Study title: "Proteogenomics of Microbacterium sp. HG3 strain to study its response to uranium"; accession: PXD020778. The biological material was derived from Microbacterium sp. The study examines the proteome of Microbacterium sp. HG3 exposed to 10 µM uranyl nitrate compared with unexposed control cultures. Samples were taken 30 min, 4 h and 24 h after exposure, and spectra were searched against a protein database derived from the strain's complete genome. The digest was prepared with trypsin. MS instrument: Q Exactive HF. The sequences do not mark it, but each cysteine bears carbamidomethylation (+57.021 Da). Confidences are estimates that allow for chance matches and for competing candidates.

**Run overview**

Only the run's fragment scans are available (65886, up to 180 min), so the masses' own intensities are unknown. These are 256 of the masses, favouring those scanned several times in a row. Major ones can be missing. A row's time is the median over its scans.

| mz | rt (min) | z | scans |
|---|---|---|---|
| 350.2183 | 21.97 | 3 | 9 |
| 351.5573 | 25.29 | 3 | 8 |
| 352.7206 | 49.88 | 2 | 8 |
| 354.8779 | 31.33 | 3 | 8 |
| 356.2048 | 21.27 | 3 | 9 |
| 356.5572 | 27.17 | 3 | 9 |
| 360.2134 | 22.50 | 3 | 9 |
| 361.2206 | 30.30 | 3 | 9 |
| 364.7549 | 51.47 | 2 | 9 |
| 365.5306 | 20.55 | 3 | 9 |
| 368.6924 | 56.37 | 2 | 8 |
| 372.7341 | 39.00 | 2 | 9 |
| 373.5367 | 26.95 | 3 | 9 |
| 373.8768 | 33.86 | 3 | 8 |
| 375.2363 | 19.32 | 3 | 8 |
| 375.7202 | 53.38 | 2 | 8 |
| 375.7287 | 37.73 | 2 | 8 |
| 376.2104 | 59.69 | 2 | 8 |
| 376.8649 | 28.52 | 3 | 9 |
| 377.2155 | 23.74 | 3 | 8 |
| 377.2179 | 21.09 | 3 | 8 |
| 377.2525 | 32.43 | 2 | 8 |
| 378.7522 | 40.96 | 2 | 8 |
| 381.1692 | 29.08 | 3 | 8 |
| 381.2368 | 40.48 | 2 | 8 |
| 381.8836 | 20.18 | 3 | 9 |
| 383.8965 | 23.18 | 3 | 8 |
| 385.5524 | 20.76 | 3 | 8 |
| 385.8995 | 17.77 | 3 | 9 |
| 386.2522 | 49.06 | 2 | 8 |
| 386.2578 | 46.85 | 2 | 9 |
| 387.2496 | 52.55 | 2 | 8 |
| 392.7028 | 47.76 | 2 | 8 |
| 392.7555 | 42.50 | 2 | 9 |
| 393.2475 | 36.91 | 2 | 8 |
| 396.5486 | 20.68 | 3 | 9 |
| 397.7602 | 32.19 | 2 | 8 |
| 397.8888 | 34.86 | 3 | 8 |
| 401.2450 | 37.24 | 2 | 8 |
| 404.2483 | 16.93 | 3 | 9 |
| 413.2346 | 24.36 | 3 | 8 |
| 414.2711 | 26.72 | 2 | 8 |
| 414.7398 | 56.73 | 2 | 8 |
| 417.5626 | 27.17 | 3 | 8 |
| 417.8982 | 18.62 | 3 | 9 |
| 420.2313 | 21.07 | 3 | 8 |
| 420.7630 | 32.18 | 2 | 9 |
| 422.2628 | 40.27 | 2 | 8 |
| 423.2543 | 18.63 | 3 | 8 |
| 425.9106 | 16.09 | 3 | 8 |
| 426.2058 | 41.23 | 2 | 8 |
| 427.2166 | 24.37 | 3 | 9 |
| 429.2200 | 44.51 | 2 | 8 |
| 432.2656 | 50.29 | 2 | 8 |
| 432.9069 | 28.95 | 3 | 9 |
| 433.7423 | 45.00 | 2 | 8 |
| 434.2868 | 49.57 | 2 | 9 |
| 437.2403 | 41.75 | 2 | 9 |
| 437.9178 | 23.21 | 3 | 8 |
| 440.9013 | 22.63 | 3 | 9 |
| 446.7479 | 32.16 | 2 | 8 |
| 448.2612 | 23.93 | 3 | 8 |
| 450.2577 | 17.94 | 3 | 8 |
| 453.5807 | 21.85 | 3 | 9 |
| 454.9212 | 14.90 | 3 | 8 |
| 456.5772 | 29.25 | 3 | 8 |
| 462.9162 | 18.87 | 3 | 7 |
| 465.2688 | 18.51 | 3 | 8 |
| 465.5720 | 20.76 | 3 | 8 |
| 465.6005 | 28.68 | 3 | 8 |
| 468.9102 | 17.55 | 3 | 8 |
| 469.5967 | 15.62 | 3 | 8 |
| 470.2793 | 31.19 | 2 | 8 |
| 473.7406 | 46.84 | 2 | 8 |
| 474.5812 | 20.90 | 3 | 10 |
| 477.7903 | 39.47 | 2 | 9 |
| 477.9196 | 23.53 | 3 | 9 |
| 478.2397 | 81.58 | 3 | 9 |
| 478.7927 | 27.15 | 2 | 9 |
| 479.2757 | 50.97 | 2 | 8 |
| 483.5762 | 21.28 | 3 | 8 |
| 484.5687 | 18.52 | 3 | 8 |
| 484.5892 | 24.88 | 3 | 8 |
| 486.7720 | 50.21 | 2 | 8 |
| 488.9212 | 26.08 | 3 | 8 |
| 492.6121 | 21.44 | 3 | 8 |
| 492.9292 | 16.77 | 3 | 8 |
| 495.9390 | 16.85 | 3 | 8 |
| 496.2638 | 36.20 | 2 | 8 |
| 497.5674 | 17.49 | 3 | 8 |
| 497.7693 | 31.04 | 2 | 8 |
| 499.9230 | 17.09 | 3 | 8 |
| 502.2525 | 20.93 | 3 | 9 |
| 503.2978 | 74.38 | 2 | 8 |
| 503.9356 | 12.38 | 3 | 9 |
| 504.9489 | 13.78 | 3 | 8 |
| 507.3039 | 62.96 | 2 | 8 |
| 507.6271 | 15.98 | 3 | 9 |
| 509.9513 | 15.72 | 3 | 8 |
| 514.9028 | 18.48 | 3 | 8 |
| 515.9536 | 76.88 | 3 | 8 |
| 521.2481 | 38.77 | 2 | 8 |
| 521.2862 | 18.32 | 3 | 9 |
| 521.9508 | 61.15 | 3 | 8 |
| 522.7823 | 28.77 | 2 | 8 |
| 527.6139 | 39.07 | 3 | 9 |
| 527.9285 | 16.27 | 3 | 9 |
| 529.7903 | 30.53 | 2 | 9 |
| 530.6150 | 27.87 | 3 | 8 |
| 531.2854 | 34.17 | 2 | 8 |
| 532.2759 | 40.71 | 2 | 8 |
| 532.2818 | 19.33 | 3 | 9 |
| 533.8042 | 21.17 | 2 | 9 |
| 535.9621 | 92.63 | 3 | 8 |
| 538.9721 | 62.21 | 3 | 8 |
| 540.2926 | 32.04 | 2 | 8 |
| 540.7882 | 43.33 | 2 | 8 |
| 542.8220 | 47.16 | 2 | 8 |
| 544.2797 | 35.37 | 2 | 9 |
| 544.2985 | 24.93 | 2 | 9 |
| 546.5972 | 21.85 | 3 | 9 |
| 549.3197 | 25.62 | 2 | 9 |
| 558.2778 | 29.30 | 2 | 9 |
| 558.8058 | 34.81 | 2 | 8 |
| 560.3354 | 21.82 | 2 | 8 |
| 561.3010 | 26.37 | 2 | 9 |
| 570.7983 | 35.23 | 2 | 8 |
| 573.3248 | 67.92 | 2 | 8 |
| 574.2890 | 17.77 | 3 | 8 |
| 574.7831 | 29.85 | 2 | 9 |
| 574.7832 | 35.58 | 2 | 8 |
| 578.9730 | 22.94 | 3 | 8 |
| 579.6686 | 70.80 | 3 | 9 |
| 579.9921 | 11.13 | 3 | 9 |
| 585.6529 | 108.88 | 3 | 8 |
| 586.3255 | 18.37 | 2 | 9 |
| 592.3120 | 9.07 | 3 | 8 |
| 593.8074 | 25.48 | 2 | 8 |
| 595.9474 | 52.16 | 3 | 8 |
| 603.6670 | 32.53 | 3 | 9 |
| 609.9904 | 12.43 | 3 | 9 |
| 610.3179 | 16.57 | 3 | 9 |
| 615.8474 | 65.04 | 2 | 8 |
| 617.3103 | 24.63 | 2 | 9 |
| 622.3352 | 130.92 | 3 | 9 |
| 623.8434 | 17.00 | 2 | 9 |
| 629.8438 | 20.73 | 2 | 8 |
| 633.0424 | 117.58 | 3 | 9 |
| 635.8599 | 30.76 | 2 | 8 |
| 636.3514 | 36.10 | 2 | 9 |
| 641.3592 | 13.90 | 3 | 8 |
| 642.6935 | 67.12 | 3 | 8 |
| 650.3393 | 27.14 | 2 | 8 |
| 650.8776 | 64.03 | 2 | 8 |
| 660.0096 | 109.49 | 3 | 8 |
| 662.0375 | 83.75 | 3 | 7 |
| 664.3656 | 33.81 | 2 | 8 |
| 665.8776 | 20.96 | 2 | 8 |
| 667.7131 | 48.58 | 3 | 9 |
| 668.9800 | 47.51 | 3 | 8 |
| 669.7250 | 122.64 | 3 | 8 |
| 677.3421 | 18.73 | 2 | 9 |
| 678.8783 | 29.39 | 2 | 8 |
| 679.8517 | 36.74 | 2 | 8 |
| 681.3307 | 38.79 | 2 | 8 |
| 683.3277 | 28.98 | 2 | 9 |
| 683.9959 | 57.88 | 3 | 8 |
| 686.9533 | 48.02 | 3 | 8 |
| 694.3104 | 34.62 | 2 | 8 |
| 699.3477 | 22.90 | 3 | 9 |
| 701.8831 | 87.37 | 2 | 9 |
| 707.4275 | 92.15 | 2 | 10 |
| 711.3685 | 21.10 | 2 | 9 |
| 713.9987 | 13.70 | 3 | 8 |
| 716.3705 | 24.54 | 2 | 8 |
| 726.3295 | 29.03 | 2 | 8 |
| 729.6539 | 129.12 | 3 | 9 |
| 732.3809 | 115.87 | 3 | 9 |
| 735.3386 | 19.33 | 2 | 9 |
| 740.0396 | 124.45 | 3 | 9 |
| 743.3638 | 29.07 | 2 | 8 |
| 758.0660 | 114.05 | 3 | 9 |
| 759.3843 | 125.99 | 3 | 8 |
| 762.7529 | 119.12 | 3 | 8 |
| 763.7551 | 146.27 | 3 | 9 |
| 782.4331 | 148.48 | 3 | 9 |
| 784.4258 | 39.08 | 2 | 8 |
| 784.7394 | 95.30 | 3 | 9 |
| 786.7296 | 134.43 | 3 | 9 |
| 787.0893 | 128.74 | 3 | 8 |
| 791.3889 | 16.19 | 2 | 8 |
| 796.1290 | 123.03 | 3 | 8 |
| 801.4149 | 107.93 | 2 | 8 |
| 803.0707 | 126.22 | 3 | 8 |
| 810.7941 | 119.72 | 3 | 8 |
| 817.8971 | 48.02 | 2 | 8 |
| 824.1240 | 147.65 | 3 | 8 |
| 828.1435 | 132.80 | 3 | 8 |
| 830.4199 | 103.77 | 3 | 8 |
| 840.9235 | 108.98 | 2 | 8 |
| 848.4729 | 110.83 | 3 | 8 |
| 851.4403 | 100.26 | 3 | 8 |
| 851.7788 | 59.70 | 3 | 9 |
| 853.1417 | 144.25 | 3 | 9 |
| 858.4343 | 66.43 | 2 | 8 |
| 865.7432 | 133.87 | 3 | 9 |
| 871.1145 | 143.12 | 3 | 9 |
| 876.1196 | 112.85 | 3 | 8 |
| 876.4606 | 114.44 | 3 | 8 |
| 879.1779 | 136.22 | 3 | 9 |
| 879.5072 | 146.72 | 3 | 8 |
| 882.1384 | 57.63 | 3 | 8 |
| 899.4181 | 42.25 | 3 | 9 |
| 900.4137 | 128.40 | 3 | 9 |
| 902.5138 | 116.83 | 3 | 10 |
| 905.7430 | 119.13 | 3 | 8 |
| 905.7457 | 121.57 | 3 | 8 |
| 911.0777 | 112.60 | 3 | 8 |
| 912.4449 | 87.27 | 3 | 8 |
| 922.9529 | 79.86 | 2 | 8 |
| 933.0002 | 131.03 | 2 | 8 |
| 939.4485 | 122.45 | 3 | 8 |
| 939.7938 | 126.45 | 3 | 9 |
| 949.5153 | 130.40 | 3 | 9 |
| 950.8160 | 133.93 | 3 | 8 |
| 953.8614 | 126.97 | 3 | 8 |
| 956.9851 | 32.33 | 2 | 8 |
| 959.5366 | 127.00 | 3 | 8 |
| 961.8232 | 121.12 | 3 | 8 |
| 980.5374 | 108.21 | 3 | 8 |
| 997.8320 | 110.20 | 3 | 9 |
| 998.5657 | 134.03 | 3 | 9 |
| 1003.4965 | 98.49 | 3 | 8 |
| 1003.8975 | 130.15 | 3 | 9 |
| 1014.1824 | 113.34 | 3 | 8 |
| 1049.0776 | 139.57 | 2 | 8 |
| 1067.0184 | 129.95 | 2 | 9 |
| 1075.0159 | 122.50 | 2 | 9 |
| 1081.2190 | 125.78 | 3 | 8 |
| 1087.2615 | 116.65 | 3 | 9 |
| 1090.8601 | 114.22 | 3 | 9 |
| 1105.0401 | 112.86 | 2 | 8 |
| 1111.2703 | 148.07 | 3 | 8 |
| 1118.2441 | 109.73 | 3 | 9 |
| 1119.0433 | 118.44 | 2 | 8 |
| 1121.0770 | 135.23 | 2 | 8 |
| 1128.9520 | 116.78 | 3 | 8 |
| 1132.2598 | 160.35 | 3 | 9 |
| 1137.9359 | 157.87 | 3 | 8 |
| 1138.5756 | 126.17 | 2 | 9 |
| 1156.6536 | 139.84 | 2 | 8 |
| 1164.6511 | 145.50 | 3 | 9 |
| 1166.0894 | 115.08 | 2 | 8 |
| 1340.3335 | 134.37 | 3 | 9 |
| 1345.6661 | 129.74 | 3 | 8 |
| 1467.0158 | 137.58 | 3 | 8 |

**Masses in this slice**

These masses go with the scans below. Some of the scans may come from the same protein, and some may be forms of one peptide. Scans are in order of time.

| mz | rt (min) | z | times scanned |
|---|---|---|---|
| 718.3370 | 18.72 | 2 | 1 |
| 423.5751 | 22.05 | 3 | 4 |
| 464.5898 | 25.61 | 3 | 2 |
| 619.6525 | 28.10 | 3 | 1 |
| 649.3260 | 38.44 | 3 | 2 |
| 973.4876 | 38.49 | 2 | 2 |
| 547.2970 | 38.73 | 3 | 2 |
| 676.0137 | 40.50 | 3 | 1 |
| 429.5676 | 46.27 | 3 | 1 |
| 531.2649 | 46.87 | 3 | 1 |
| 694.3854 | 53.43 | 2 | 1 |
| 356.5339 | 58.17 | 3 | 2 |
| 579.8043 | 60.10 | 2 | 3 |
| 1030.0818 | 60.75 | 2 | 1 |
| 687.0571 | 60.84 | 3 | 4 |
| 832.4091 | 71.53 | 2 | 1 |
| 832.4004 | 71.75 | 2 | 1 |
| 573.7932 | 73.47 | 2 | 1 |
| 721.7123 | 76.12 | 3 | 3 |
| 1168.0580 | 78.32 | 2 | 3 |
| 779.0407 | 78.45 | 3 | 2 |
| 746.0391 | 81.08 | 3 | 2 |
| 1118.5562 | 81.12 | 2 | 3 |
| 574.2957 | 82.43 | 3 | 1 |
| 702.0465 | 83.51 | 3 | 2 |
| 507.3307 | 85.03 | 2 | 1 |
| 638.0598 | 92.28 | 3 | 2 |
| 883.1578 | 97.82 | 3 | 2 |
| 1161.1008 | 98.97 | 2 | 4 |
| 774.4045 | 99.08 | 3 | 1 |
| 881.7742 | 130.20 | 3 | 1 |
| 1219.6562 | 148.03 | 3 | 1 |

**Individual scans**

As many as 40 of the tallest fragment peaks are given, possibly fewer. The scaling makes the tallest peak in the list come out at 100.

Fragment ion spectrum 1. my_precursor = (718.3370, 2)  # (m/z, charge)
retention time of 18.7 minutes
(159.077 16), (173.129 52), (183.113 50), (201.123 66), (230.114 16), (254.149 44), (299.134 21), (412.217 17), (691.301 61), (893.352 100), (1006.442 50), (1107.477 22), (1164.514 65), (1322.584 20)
Ion assignments: y8 = 893.352 | b2 = 201.123 | y11 = 1164.514 | y6 = 691.301 | a2 = 173.129 | b2-H2O = 183.113 | y9 = 1006.442 | b3-H2O = 254.149 | y10 = 1107.477 | y13 = 1322.584 | b5-H2O = 412.217 | int. SA = 159.077 | int. AGT = 230.114
Assignment: ISAGTISDERGTND, probability 99%

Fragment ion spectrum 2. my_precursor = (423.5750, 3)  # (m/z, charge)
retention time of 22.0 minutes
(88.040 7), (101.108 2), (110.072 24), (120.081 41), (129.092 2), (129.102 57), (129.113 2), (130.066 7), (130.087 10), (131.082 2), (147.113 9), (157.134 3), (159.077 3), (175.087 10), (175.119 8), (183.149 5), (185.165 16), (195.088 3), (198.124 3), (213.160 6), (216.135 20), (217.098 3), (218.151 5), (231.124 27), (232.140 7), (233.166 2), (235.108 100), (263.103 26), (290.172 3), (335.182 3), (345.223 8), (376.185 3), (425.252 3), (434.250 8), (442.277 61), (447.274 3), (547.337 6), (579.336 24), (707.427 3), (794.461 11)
Ion assignments: a2 = 235.108 | y4 = 442.277 | imm. F = 120.081 | b2 = 263.103 | imm. H = 110.072 | y5 = 579.336 | int. SK = 216.135 | int. LV-CO = 185.165 | y7 = 794.461 | y1 = 175.119 | y3 = 345.223 | a1 = 88.040 | y2 = 232.140 | int. LV = 213.160 | b3 = 376.185 | y8^2 = 447.274 | int. SK-H2O = 198.124 | y6 = 707.427 | y5^2 = 290.172 | y4-NH3 = 425.252 | imm. R = 129.113 | imm. K = 101.108
Assignment: DFLVSKHPIGR, probability 99%

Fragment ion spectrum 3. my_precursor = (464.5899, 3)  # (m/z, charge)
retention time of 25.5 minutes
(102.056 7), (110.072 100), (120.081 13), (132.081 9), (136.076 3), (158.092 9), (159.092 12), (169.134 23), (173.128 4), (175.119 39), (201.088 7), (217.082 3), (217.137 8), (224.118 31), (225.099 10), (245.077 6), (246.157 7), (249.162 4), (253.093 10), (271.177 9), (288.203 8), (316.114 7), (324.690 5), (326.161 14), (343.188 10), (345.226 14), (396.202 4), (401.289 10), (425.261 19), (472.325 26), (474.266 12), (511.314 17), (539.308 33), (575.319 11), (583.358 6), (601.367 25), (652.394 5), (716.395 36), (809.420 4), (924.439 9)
Ion assignments: imm. H = 110.072 | y1 = 175.119 | y6 = 716.395 | b4 = 539.308 | y4 = 472.325 | y5 = 601.367 | a4 = 511.314 | b2-NH3 = 326.161 | imm. W = 159.092 | int. HD-CO = 225.099 | b2 = 343.188 | int. HD = 253.093 | y3 = 401.289 | y1-NH3 = 158.092 | y2-NH3 = 271.177 | y2 = 288.203 | int. DEA = 316.114 | int. EA = 201.088 | imm. E = 102.056 | y5-H2O = 583.358 | int. DE = 245.077 | b6^2 = 396.202 | int. DE-CO = 217.082
Assignment: WRPVHDEALLR, probability 99%

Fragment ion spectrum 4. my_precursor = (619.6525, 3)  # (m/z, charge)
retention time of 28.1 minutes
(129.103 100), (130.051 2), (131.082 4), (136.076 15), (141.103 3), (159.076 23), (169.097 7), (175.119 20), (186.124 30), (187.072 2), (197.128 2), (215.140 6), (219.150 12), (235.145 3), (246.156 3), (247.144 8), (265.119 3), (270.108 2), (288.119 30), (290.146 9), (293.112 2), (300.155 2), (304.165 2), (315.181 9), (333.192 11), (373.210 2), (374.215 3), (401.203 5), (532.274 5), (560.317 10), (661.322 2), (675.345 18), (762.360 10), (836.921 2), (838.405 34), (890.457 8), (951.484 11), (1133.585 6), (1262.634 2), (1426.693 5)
Ion assignments: b2 = 186.124 | y1 = 175.119 | imm. Y = 136.076 | b3 = 333.192 | y6 = 762.360 | b3-H2O = 315.181 | y2 = 290.146 | y7 = 890.457 | b2-NH3 = 169.097 | y10 = 1133.585 | y4 = 532.274 | y5 = 661.322 | y11 = 1262.634
Assignment: GKFVYEGSVKTEIEDR, probability 99%
Further peaks fit a co-eluting peptide: TGEIYDSVQAR/2 at m/z 619.80, with b2 = 159.076 | y2 = 246.156 | b3 = 288.119 | y3 = 374.215 | b4 = 401.203 | y5 = 560.317 | y6 = 675.345 | y7 = 838.405

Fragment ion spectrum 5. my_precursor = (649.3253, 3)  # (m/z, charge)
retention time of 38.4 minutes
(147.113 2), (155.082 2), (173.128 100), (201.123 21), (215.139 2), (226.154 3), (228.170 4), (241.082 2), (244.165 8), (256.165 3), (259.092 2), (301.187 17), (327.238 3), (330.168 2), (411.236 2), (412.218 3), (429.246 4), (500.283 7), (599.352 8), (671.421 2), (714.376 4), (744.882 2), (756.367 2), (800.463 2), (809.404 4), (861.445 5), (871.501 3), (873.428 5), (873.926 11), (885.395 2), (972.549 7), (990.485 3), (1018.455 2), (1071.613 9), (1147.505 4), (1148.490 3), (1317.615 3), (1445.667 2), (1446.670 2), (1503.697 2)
Ion assignments: a2 = 173.128 | b2 = 201.123 | y3 = 301.187 | y2 = 244.165 | y6 = 599.352 | y5 = 500.283 | y15^2 = 873.428 | y8 = 861.445 | y4 = 429.246 | y7 = 714.376 | y2-H2O = 226.154 | y4-NH3 = 412.218 | y9 = 990.485 | b12 = 1446.670 | b3 = 330.168 | y1 = 147.113 | int. GP = 155.082 | int. EE = 259.092 | int. EE-H2O = 241.082 | y4-H2O = 411.236
Assignment: SLEENQRVEFDVAQGPK, probability 99%

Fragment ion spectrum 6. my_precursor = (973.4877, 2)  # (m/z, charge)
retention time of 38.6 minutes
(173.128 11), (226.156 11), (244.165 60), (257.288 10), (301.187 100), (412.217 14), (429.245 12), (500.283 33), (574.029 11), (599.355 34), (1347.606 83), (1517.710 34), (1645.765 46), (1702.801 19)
The same neutral mass as scan 5, at another charge and at about the same time. Recurring here: scan 5's y2, y3, y4, y5 and y6.
Ion assignments: y3 = 301.187 | b11 = 1347.606 | y2 = 244.165 | b14 = 1645.765 | y6 = 599.355 | b13 = 1517.710 | y5 = 500.283 | b15 = 1702.801 | y4-NH3 = 412.217 | y4 = 429.245 | a2 = 173.128 | y2-H2O = 226.156
Assignment: SLEENQRVEFDVAQGPK, probability 90%

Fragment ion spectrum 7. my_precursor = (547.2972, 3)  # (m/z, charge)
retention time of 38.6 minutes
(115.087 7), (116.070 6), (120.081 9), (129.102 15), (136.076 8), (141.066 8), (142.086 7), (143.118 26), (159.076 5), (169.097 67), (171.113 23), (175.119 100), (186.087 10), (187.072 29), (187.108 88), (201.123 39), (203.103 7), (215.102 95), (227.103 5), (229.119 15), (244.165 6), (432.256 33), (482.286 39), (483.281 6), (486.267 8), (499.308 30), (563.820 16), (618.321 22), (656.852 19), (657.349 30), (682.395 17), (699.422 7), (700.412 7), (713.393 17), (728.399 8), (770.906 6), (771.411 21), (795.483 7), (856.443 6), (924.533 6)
Ion assignments: y1 = 175.119 | b2 = 215.102 | a2 = 187.108 | int. PA = 169.097 | int. TV = 201.123 | y4-NH3 = 482.286 | y12^2 M+1 = 657.349 | y4 = 499.308 | int. GE = 187.072 | int. LG-CO = 143.118 | int. LG = 171.113 | y12^2 = 656.852 | y13^2 = 713.393 | y6-NH3 = 682.395 | y10^2 = 563.820 | int. DL = 229.119 | int. GQ = 186.087 | y7-NH3 = 795.483 | y6 = 699.422 | y14^2 = 770.906 | y8-NH3 = 924.533 | int. GE-CO = 159.076
Assignment: VDLGEGQELTVPARR, probability 99%

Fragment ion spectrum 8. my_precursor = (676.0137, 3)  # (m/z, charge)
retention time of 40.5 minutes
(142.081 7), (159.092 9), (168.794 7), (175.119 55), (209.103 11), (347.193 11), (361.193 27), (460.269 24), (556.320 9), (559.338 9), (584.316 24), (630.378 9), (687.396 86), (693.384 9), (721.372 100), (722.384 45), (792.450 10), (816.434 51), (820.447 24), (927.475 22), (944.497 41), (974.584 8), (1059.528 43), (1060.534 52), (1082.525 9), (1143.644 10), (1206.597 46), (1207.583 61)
Ion assignments: b6 = 721.372 | y6 = 687.396 | y1 = 175.119 | y9 M+1 = 1060.534 | y7 = 816.434 | y10 = 1206.597 | y9 = 1059.528 | y8 = 944.497 | b6^2 = 361.193 | b7 = 820.447 | y3 = 460.269 | b5 = 584.316 | y8-NH3 = 927.475 | a7 = 792.450 | imm. W = 159.092 | a6 = 693.384 | y5 = 630.378 | y4 = 559.338 | a5 = 556.320
Assignment: LREQGHVFDQEGAVWVR, probability 99%

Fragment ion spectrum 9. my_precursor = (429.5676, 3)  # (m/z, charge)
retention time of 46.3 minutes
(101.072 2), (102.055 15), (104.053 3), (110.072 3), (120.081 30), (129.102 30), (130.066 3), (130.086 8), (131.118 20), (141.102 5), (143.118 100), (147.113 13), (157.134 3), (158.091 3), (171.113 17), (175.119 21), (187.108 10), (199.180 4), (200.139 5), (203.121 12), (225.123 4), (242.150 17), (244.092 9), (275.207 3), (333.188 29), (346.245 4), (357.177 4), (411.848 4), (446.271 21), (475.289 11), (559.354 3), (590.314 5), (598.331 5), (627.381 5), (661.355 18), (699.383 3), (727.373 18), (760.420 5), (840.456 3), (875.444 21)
Ion assignments: a2 = 143.118 | y1-H2O = 129.102 | y8 = 875.444 | y6 = 661.355 | b2 = 171.113 | int. LQ = 242.150 | imm. E = 102.055 | y1 = 147.113 | y4 = 475.289 | int. QD = 244.092 | y1-NH3 = 130.086 | y5 = 590.314 | int. AK = 200.139 | y7 = 760.420 | y3 = 346.245 | int. LQD = 357.177 | y2 = 275.207 | imm. Q = 101.072
Assignment: GLLQDVADEAKK, probability 90%
Further peaks fit a co-eluting peptide: ARAGIEELLGTR/3 at m/z 429.25, with y1 = 175.119 | y3 = 333.188 | y4 = 446.271 | y5 = 559.354 | b6 = 598.331 | b7 = 727.373 | b8 = 840.456

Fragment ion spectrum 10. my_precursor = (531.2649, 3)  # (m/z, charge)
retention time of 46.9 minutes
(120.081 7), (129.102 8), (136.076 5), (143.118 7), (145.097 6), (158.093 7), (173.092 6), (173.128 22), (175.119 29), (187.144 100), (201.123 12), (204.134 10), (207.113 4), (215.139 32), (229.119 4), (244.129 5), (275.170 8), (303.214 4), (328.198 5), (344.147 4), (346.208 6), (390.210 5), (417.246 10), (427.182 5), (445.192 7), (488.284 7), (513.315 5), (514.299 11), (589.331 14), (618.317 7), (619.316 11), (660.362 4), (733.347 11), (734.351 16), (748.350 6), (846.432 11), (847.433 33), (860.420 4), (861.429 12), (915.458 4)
Ion assignments: a2 = 187.144 | b2 = 215.139 | y7 = 589.331 | int. LD-CO = 201.123 | y5 = 417.246 | y2 = 204.134 | y3 = 275.170 | y1-H2O = 129.102 | y6 = 488.284 | b4 = 445.192 | y4 = 346.208 | int. TA = 173.092 | int. TA-CO = 145.097 | b4-H2O = 427.182 | y4-H2O = 328.198 | int. ATA = 244.129 | y11-H2O = 915.458 | y8 = 660.362 | int. LD = 229.119 | int. LDD = 344.147
Assignment: TLDDLTADSATAAAAGK, probability 99%

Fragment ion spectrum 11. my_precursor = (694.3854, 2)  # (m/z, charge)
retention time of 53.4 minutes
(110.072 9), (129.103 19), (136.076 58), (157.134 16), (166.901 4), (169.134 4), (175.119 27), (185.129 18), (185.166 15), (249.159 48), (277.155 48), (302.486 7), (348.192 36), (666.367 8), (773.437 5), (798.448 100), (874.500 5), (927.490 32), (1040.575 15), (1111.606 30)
Ion assignments: y7 = 798.448 | imm. Y = 136.076 | b2 = 277.155 | a2 = 249.159 | b3 = 348.192 | y8 = 927.490 | y10 = 1111.606 | y1 = 175.119 | int. LA = 185.129 | int. LA-CO = 157.134 | y9 = 1040.575
Assignment: YLAIEPQSPTLR, probability 90%

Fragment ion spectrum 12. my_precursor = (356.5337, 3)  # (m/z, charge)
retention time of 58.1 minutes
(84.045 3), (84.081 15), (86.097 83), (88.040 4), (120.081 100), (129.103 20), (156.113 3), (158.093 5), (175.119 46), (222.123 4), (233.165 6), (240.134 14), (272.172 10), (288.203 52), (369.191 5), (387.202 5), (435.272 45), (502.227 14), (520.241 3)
Ion assignments: imm. F = 120.081 | imm. L/I = 86.097 | y2 = 288.203 | y1 = 175.119 | y3 = 435.272 | imm. K-NH3 = 84.081 | b2-H2O = 240.134 | b4-H2O = 502.227 | y1-NH3 = 158.093 | b3-H2O = 387.202 | imm. D = 88.040 | b4 = 520.241 | imm. E-H2O = 84.045
Assignment: EKFDLFLR, probability 70% or EKFDIFLR, probability 30%
The sequence fits with Ile and with Leu.

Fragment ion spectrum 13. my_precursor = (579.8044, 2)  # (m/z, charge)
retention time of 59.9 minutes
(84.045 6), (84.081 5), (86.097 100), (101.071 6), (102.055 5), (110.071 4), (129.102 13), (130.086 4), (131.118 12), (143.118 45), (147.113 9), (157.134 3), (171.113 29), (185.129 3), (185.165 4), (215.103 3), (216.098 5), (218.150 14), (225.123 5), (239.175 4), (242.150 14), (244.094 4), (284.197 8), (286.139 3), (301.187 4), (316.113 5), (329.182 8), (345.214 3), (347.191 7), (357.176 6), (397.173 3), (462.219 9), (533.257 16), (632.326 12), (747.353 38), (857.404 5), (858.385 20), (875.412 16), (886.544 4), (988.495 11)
Against scan 9, this peptide measures about 128.09 Da lighter. Recurring here: scan 9's b2 and y1. Moved by the same mass: that scan's y5 to 462.219 (y4 here), y6 to 533.257 (y5 here), y7 to 632.326 (y6 here), y8 to 747.353 (y7 here).
Ion assignments: imm. L/I = 86.097 | a2 = 143.118 | y7 = 747.353 | b2 = 171.113 | y8-NH3 = 858.385 | y5 = 533.257 | y8 = 875.412 | int. LQ = 242.150 | y2 = 218.150 | y1-H2O = 129.102 | y6 = 632.326 | y9 = 988.495 | y1 = 147.113 | y4 = 462.219 | b3 = 284.197 | y3-H2O = 329.182 | y3 = 347.191 | int. LQD = 357.176 | imm. E-H2O = 84.045 | imm. Q = 101.071 | imm. K-NH3 = 84.081 | y8-H2O = 857.404 | int. QD-CO = 216.098 | int. ADE = 316.113 | imm. E = 102.055 | int. QD = 244.094 | y1-NH3 = 130.086 | int. DV = 215.103 | int. DVA = 286.139
Assignment: GLLQDVADEAK, probability 99%

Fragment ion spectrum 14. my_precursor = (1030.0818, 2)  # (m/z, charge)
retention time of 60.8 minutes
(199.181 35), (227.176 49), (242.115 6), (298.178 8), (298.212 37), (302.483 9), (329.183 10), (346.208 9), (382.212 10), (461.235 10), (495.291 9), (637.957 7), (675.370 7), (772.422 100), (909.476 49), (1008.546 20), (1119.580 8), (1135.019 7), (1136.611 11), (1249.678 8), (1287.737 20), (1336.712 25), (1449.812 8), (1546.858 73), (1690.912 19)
Ion assignments: y7 = 772.422 | y14 = 1546.858 | b2 = 227.176 | y8 = 909.476 | b3 = 298.212 | a2 = 199.181 | y12 = 1336.712 | y9 = 1008.546 | b13 = 1287.737 | y16 = 1690.912 | y10 = 1136.611 | y3-NH3 = 329.183 | y4 = 461.235 | b6-H2O = 495.291 | y3 = 346.208 | y11 = 1249.678 | y10-NH3 = 1119.580 | y13 = 1449.812 | int. SPL = 298.178 | y6 = 675.370 | int. GSP = 242.115
Assignment: LLAAGSPLSIQVHPTIDQAK, probability 99%

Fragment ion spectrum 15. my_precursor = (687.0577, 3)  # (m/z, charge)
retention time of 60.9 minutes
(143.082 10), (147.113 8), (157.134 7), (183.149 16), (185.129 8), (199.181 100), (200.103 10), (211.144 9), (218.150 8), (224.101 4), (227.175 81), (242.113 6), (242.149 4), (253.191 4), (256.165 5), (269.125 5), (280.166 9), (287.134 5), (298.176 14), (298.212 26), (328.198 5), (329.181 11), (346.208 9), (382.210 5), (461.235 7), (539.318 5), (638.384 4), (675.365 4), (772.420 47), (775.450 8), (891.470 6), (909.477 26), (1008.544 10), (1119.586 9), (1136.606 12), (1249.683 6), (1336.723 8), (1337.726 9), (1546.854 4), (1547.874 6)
The same neutral mass as scan 14, in a different charge state and at about the same time. The peaks in common include that scan's y6, y7, y8, y9, y10, y11, y12 and y14.
Ion assignments: a2 = 199.181 | b2 = 227.175 | y7 = 772.420 | y8 = 909.477 | b3 = 298.212 | int. PL-CO = 183.149 | int. SPL = 298.176 | y10 = 1136.606 | y3-NH3 = 329.181 | y9 = 1008.544 | int. AA = 143.082 | int. QA = 200.103 | y12 M+1 = 1337.726 | y3 = 346.208 | int. PL = 211.144 | int. SPL-H2O = 280.166 | y10-NH3 = 1119.586 | int. LA = 185.129 | y12 = 1336.723 | y1 = 147.113 | y2 = 218.150 | int. LA-CO = 157.134 | y4 = 461.235 | y11 = 1249.683 | int. GSP = 242.113 | y8-H2O = 891.470 | int. AAGS = 287.134 | int. PLSIQ = 539.318 | int. LAA = 256.165 | y3-H2O = 328.198 | int. GSP-H2O = 224.101 | y6 = 675.365 | int. PLSIQV = 638.384 | int. IQ = 242.149 | y14 = 1546.854
Assignment: LLAAGSPLSIQVHPTIDQAK, probability 99%

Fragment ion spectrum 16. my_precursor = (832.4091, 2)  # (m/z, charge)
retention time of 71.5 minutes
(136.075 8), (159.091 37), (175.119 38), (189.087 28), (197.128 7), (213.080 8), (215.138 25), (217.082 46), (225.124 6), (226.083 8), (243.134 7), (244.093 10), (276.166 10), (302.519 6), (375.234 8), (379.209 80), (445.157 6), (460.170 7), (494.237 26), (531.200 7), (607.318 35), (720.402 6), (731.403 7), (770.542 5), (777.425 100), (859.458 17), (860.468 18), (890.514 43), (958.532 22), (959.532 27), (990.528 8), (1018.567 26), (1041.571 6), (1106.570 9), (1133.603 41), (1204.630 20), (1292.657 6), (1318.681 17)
Ion assignments: y7 = 777.425 | y3 = 379.209 | b2 = 217.082 | y8 = 890.514 | y10 = 1133.603 | y1 = 175.119 | y5 = 607.318 | a2 = 189.087 | y4 = 494.237 | y9 = 1018.567 | y11 = 1204.630 | y12 = 1318.681 | int. EN = 244.093 | int. EN-H2O = 226.083 | b5 = 531.200 | b4 = 460.170 | y6 = 720.402
Assignment: SEENADQIGIIDGFR, probability 90%

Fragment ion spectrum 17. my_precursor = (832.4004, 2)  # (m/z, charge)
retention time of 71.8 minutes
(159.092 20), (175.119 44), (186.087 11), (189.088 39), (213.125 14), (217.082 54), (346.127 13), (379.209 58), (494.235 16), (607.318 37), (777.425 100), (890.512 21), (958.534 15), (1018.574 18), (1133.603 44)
Same precursor as scan 16 and at about the same time. Shared peaks include that scan's y1, y3, y4, y5, y7, y8, y9 and y10.
Ion assignments: y7 = 777.425 | y3 = 379.209 | b2 = 217.082 | y1 = 175.119 | y10 = 1133.603 | a2 = 189.088 | y5 = 607.318 | y8 = 890.512 | y9 = 1018.574 | y4 = 494.235 | b3 = 346.127 | int. NA = 186.087
Assignment: SEENADQIGIIDGFR, probability 99%

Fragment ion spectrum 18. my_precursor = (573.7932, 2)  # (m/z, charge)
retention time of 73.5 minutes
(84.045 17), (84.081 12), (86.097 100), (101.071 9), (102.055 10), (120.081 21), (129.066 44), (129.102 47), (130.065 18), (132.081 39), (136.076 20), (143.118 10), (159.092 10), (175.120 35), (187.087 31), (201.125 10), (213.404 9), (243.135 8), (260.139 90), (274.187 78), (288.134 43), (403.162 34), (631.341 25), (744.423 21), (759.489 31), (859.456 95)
Ion assignments: imm. L/I = 86.097 | y7 = 859.456 | a2 = 260.139 | y2 = 274.187 | b2 = 288.134 | y1 = 175.120 | b3 = 403.162 | y5 = 631.341 | y6 = 744.423 | imm. E-H2O = 84.045 | imm. E = 102.055 | imm. W = 159.092 | int. IE = 243.135
Assignment: TWDIIEDVR, probability 99%

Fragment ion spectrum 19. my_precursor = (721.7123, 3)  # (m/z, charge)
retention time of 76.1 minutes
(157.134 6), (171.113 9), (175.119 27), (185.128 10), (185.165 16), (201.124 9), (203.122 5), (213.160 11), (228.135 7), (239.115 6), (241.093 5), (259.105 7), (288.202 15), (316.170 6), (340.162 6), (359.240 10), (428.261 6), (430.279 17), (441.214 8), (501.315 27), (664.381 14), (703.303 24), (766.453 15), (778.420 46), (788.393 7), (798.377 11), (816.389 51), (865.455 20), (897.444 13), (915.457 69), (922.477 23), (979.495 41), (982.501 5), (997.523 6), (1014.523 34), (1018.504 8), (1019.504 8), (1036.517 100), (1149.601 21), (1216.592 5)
Ion assignments: y12 = 1036.517 | b8 = 915.457 | b7 = 816.389 | y8 = 778.420 | y11 = 979.495 | b9 = 1014.523 | y1 = 175.119 | y5 = 501.315 | b6 = 703.303 | y10 = 922.477 | y13 = 1149.601 | y9 = 865.455 | y4 = 430.279 | int. IV-CO = 185.165 | y2 = 288.202 | y6 = 664.381 | b8-H2O = 897.444 | b7-H2O = 798.377 | int. IV = 213.160 | int. AL = 185.128 | y3 = 359.240 | int. LG = 171.113 | y12-H2O M+1 = 1019.504 | y12-H2O = 1018.504 | b4 = 441.214 | int. GGGS = 259.105 | int. LGG = 228.135 | a7 = 788.393 | int. AL-CO = 157.134 | int. TH = 239.115 | b3 = 340.162
Assignment: TTHTFDIVVLGGGSGGYAAALR, probability 99%

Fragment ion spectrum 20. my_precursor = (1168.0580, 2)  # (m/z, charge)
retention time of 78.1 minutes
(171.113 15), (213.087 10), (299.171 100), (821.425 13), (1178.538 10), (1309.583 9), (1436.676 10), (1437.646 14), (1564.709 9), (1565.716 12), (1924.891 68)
Ion assignments: b3 = 299.171 | b2 = 171.113 | y9 = 821.425 | y18 M+1 = 1565.716 | y16 = 1436.676 | int. PD = 213.087 | y18 = 1564.709
Assignment: VAQLPDFGAGAMSGPDGGSGVSVMK, probability 60%

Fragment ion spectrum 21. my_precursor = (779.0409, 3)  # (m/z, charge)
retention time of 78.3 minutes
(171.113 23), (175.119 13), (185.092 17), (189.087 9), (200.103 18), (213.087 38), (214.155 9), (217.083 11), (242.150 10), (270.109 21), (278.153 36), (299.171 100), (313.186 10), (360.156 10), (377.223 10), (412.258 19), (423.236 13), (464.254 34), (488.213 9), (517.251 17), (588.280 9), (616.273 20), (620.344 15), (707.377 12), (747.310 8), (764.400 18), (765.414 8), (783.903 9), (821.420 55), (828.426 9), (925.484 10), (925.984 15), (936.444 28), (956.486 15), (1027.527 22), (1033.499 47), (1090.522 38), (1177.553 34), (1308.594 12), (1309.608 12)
Ion assignments: b3 = 299.171 | y9 = 821.420 | y11 = 1033.499 | int. PD = 213.087 | y12 = 1090.522 | y2 = 278.153 | y13 = 1177.553 | y4 = 464.254 | y10 = 936.444 | b2 = 171.113 | b11 = 1027.527 | int. GPD = 270.109 | b4 = 412.258 | y8 = 764.400 | int. AQ = 200.103 | int. PD-CO = 185.092 | y11^2 = 517.251 | b10 = 956.486 | y6 = 620.344 | y14 M+1 = 1309.608 | y7 = 707.377 | y14 = 1308.594 | int. QL = 242.150 | y3 = 377.223 | int. PDF = 360.156 | int. AQL = 313.186 | int. QL-CO = 214.155 | b8 = 828.426 | int. PDFGA = 488.213
Assignment: VAQLPDFGAGAMSGPDGGSGVSVMK, probability 99%

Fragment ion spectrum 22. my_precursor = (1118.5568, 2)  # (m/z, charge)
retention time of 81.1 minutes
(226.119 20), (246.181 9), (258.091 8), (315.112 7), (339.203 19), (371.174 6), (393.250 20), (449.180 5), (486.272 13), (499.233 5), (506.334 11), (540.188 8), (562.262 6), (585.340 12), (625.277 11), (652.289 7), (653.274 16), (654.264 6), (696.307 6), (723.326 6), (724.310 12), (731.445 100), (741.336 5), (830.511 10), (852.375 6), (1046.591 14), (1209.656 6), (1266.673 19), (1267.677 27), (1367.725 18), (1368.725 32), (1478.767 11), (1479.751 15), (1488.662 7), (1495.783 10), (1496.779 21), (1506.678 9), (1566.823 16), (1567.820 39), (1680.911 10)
Ion assignments: y6 = 731.445 | y11 M+1 = 1267.677 | int. PQ = 226.119 | y3 = 393.250 | y11 = 1266.673 | int. PQL = 339.203 | y12 = 1367.725 | y14 = 1566.823 | b7-NH3 = 653.274 | y9 = 1046.591 | int. PQLF = 486.272 | b8-NH3 = 724.310 | int. PQLFV = 585.340 | y13-NH3 = 1478.767 | y4 = 506.334 | y13 = 1495.783 | y7 = 830.511 | y2 = 246.181 | int. PC = 258.091 | b6-NH3 = 540.188 | int. GPC = 315.112 | b7-H2O = 652.289 | int. PCL = 371.174 | y10 = 1209.656 | b9-NH3 = 852.375 | b8-H2O = 723.326 | b8 = 741.336
Assignment: AGNGPCLAQTGYSEVPQLFVK, probability 99%

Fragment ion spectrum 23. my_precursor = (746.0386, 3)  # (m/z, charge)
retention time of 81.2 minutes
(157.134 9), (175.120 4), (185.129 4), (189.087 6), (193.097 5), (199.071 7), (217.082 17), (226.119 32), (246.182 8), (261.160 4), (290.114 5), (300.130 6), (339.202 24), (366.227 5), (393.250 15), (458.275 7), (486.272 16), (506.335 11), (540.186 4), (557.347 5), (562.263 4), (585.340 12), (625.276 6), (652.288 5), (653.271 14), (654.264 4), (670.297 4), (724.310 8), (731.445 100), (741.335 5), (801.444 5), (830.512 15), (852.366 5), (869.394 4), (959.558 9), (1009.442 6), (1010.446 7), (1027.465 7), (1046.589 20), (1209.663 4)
The same neutral mass as scan 22, at another charge and at about the same time. Shared peaks include scan 22's b8, y2, y3, y4, y6, y7, y9 and y10.
Ion assignments: y6 = 731.445 | int. PQ = 226.119 | int. PQL = 339.202 | y9 = 1046.589 | int. SE = 217.082 | int. PQLF = 486.272 | y3 = 393.250 | y7 = 830.512 | b7-NH3 = 653.271 | int. PQLFV = 585.340 | y4 = 506.335 | y8 = 959.558 | int. LA-CO = 157.134 | b8-NH3 = 724.310 | y2 = 246.182 | int. SE-H2O = 199.071 | b11-NH3 = 1010.446 | b11 = 1027.465 | int. SE-CO = 189.087 | b11-H2O = 1009.442 | b4 = 300.130 | y6^2 = 366.227 | b8 = 741.335 | b9-NH3 = 852.366 | b7-H2O = 652.288 | int. LA = 185.129 | b6-NH3 = 540.186 | b9 = 869.394 | int. LF = 261.160 | b7 = 670.297 | y10 = 1209.663
Assignment: AGNGPCLAQTGYSEVPQLFVK, probability 99%

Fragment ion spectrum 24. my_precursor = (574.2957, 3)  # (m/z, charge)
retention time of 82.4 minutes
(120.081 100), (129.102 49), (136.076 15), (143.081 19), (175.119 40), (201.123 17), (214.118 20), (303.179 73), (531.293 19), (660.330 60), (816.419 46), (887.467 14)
Ion assignments: imm. F = 120.081 | y3 = 303.179 | y6 = 660.330 | y8 = 816.419 | y1 = 175.119 | b3 = 214.118 | b2 = 143.081 | y5 = 531.293
Assignment: AAAMATLGFAGVEIDGAR, probability 90%

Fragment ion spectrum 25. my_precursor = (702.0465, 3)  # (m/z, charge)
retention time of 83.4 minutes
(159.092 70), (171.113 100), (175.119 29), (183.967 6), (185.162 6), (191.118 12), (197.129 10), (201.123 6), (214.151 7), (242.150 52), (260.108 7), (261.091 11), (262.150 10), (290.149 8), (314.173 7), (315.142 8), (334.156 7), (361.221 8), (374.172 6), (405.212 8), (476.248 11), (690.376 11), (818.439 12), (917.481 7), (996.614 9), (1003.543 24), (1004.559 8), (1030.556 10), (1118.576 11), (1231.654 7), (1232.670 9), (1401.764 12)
Ion assignments: b2 = 171.113 | imm. W = 159.092 | b3 = 242.150 | y1 = 175.119 | y9 = 1003.543 | y13 = 1401.764 | y7 = 818.439 | y6 = 690.376 | y4 = 476.248 | y10 = 1118.576 | int. AAF = 290.149 | y3 = 405.212 | y11 = 1231.654 | int. FW = 334.156 | a3 = 214.151
Assignment: VAAFWQGLLDGKQTLATER, probability 99%

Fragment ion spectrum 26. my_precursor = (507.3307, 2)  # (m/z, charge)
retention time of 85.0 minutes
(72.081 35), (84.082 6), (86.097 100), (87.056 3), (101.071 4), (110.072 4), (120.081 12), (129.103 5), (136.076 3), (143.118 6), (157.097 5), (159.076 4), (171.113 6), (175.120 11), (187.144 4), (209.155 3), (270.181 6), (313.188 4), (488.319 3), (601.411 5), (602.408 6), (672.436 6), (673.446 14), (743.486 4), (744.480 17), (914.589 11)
Ion assignments: imm. L/I = 86.097 | imm. V = 72.081 | y1 = 175.120 | int. GL-CO = 143.118 | b3 = 270.181 | int. GL = 171.113 | y6 = 672.436 | y5 = 601.411 | b2 = 157.097 | a2 = 129.103 | y7 = 743.486 | int. GLAA = 313.188 | y4 = 488.319
Assignment: VGLAALLLSR with an M+1 precursor, probability 90% or VVAATKLRR, probability 5%
More than one sequence is compatible with the scan.

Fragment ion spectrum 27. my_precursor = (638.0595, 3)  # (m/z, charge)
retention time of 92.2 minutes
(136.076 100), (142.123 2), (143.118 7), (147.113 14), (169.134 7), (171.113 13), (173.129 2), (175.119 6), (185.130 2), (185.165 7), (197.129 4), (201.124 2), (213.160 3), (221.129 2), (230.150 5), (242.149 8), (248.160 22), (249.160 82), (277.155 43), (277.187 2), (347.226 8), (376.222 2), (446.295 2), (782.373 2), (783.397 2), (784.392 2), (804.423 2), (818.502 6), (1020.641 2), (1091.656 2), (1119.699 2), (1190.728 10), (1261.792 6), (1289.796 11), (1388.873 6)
Ion assignments: imm. Y = 136.076 | a2 = 249.160 | b2 = 277.155 | y2 = 248.160 | y1 = 147.113 | int. VA = 171.113 | y3 = 347.226 | int. VAA = 242.149 | int. VA-CO = 143.118 | int. LV-CO = 185.165 | y16^2 = 818.502 | y2-H2O = 230.150 | int. LV = 213.160 | int. VT-CO = 173.129 | int. VT = 201.124 | b3 = 376.222 | int. AL = 185.130 | y4 = 446.295
Assignment: YLVAALDAGIRPLLVVTK, probability 90%

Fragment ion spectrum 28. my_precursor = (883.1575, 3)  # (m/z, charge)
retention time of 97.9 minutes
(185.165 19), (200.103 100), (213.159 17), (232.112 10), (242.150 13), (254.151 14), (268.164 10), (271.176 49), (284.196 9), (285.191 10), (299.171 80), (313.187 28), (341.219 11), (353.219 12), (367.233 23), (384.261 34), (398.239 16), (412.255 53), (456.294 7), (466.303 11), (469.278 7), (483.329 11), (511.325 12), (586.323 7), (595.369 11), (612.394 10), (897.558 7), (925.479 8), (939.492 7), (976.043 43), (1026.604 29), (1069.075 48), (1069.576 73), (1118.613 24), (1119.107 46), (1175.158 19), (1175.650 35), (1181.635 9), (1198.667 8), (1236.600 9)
Ion assignments: b3 = 200.103 | b4 = 299.171 | y20^2 M+1 = 1069.576 | b5 = 412.255 | a4 = 271.176 | y20^2 = 1069.075 | y21^2 M+1 = 1119.107 | y18^2 = 976.043 | y22^2 M+1 = 1175.650 | a5 = 384.261 | y9 = 1026.604 | y21^2 = 1118.613 | y22^2 = 1175.158 | int. VL-CO = 185.165 | int. VL = 213.159 | int. AAV = 242.150 | b6 = 511.325 | int. AIPA = 353.219 | y5-NH3 = 595.369 | a6 = 483.329 | y5 = 612.394 | int. AVL = 284.196 | y11-NH3 = 1181.635 | y11 = 1198.667 | y8 = 897.558
Assignment: GAAVLVGEPGSWLLVGDETAIPAIRR, probability 90%

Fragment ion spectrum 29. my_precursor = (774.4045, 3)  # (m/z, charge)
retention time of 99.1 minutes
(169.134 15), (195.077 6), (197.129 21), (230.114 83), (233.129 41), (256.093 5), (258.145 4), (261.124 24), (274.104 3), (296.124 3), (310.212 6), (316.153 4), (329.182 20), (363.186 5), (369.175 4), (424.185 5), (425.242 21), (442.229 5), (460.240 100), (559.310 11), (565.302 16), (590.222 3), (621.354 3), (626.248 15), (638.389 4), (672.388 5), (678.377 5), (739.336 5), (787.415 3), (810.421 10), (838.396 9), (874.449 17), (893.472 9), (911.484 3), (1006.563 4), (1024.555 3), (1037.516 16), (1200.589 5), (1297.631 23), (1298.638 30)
Ion assignments: y4 = 460.240 | b2 = 230.114 | int. PY-CO = 233.129 | y11 M+1 = 1298.638 | int. PY = 261.124 | y11 = 1297.631 | int. PVLD = 425.242 | int. VP = 197.129 | b3 = 329.182 | y8 = 874.449 | y9 = 1037.516 | int. PYYSD = 626.248 | int. VP-CO = 169.134 | y5 = 559.310 | b8 = 810.421 | b9-H2O = 893.472 | int. PVL = 310.212 | int. PYY = 424.185 | y4-H2O = 442.229 | y6 = 672.388 | y10 = 1200.589 | y3 = 363.186 | int. DGT-H2O = 256.093 | b10-H2O = 1006.563 | y2-H2O = 258.145 | int. SDL = 316.153 | b6 = 638.389 | b9 = 911.484 | int. DGT = 274.104 | b10 = 1024.555 | y7 = 787.415 | b6-NH3 = 621.354
Assignment: TQVPVLDGTLPYYSDLVPSEK, probability 99%

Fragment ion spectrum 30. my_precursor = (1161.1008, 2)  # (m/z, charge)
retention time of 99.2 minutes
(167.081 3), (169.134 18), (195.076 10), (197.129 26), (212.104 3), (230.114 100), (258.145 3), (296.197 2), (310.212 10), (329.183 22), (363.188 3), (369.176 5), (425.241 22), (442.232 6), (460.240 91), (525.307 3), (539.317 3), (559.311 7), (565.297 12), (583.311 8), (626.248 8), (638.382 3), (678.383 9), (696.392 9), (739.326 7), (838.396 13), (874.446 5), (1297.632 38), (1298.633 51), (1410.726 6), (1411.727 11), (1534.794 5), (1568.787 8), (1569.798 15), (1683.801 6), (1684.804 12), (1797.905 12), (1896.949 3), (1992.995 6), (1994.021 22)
Same neutral mass as scan 29, at another charge and at about the same time. Recurring here: that scan's b2, b3, b6, y3, y4, y5, y8 and y11.
Ion assignments: b2 = 230.114 | y4 = 460.240 | y11 M+1 = 1298.633 | y11 = 1297.632 | int. VP = 197.129 | int. PVLD = 425.241 | b3 = 329.183 | int. VP-CO = 169.134 | y15 M+1 = 1684.804 | int. PVL = 310.212 | int. PVLDGT = 583.311 | y14 = 1568.787 | int. PYYSD = 626.248 | y5 = 559.311 | int. PYYSDL = 739.326 | y15 = 1683.801 | y12 = 1410.726 | y4-H2O = 442.232 | y18 = 1992.995 | y8 = 874.446 | b14 = 1534.794 | b5 = 525.307 | y3 = 363.188 | b2-H2O = 212.104 | b6 = 638.382 | y2-H2O = 258.145 | int. VPV = 296.197
Assignment: TQVPVLDGTLPYYSDLVPSEK, probability 99%

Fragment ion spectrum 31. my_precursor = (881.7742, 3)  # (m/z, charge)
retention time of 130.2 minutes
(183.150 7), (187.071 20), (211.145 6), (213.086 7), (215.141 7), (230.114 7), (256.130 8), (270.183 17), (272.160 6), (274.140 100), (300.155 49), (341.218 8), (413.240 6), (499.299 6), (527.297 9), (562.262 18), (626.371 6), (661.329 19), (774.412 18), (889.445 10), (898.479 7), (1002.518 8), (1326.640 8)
Ion assignments: none
Assignment: unidentified

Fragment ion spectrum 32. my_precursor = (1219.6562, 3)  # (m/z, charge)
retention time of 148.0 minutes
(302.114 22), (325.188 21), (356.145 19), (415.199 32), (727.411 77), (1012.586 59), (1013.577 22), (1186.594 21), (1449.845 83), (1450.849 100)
Ion assignments: y14 M+1 = 1450.849 | y14 = 1449.845 | y7 = 727.411 | y10 = 1012.586 | b3 = 415.199 | b2 = 302.114 | int. PVQ = 325.188 | int. PEE = 356.145
Assignment: DWLLESGAELAPEELIIADAAPVQISVVPAAIAER, probability 60%

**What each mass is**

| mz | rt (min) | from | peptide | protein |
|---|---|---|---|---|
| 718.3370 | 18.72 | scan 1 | ISAGTISDERGTND | - |
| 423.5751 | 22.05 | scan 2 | DFLVSKHPIGR | - |
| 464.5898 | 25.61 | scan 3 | WRPVHDEALLR | - |
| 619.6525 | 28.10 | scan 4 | GKFVYEGSVKTEIEDR | - |
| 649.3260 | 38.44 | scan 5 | SLEENQRVEFDVAQGPK | Cold-shock protein (A0ACD4B6E2) |
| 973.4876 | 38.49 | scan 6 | SLEENQRVEFDVAQGPK | Cold-shock protein (A0ACD4B6E2) |
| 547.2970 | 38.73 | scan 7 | VDLGEGQELTVPARR | - |
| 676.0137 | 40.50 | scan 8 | LREQGHVFDQEGAVWVR | - |
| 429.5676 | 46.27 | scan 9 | GLLQDVADEAKK | Extracellular solute-binding protein (A0AAJ5VC53) |
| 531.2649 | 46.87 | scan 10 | TLDDLTADSATAAAAGK | Extracellular solute-binding protein (A0AAJ5VC53) |
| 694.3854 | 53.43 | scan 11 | YLAIEPQSPTLR | Alkanal monooxygenase (A0A4Y4B109) |
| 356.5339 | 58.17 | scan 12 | EKFDLFLR (I or L uncertain) | Alkanal monooxygenase (A0A4Y4B109) |
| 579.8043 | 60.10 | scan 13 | GLLQDVADEAK | Extracellular solute-binding protein (A0AAJ5VC53) |
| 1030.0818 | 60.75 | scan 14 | LLAAGSPLSIQVHPTIDQAK | - |
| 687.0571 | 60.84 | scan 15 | LLAAGSPLSIQVHPTIDQAK | - |
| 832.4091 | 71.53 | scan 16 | SEENADQIGIIDGFR | Alkanal monooxygenase (A0A4Y4B109) |
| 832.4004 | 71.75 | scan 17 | SEENADQIGIIDGFR | Alkanal monooxygenase (A0A4Y4B109) |
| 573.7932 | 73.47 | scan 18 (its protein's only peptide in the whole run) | TWDIIEDVR | LysR family transcriptional regulator (A0ACD4B560) (rests on one peptide) |
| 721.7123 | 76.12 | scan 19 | TTHTFDIVVLGGGSGGYAAALR | pdhD |
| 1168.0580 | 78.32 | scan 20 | VAQLPDFGAGAMSGPDGGSGVSVMK (uncertain) | Extracellular solute-binding protein (A0AAJ5VC53), if the peptide is right |
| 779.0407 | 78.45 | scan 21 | VAQLPDFGAGAMSGPDGGSGVSVMK | Extracellular solute-binding protein (A0AAJ5VC53) |
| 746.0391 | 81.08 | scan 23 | AGNGPCLAQTGYSEVPQLFVK | Extracellular solute-binding protein (A0AAJ5VC53) |
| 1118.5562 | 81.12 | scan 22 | AGNGPCLAQTGYSEVPQLFVK | Extracellular solute-binding protein (A0AAJ5VC53) |
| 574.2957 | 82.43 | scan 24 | AAAMATLGFAGVEIDGAR | - |
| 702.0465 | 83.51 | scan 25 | VAAFWQGLLDGKQTLATER | Extracellular solute-binding protein (A0AAJ5VC53) |
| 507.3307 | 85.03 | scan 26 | VGLAALLLSR with an M+1 precursor | ABC-F family ATP-binding cassette domain-containing protein (A0AAJ5SI41) |
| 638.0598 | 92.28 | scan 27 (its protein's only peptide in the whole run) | YLVAALDAGIRPLLVVTK | rsgA (rests on one peptide) |
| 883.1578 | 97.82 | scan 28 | GAAVLVGEPGSWLLVGDETAIPAIRR | - |
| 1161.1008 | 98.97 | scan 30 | TQVPVLDGTLPYYSDLVPSEK | - |
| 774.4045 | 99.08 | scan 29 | TQVPVLDGTLPYYSDLVPSEK | - |
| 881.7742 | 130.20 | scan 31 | unlabelled | - |
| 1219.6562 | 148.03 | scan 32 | DWLLESGAELAPEELIIADAAPVQISVVPAAIAER (uncertain) | - |

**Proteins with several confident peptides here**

- Scans 9, 10, 13, 21, 22, 23 and 25: 6 peptides of Extracellular solute-binding protein (PWF71_02390, A0AAJ5VC53, Microbacterium maritypicum). These scans cover residues 97-129, 177-193, 238-256 and 298-322 of its 437 residues. Scan 20 may belong here too.
- Scans 11, 12, 16 and 17: 3 peptides of Alkanal monooxygenase (MLI01_01810, A0A4Y4B109, Microbacterium maritypicum). These scans cover residues 145-152, 172-183 and 268-282 of its 355 residues.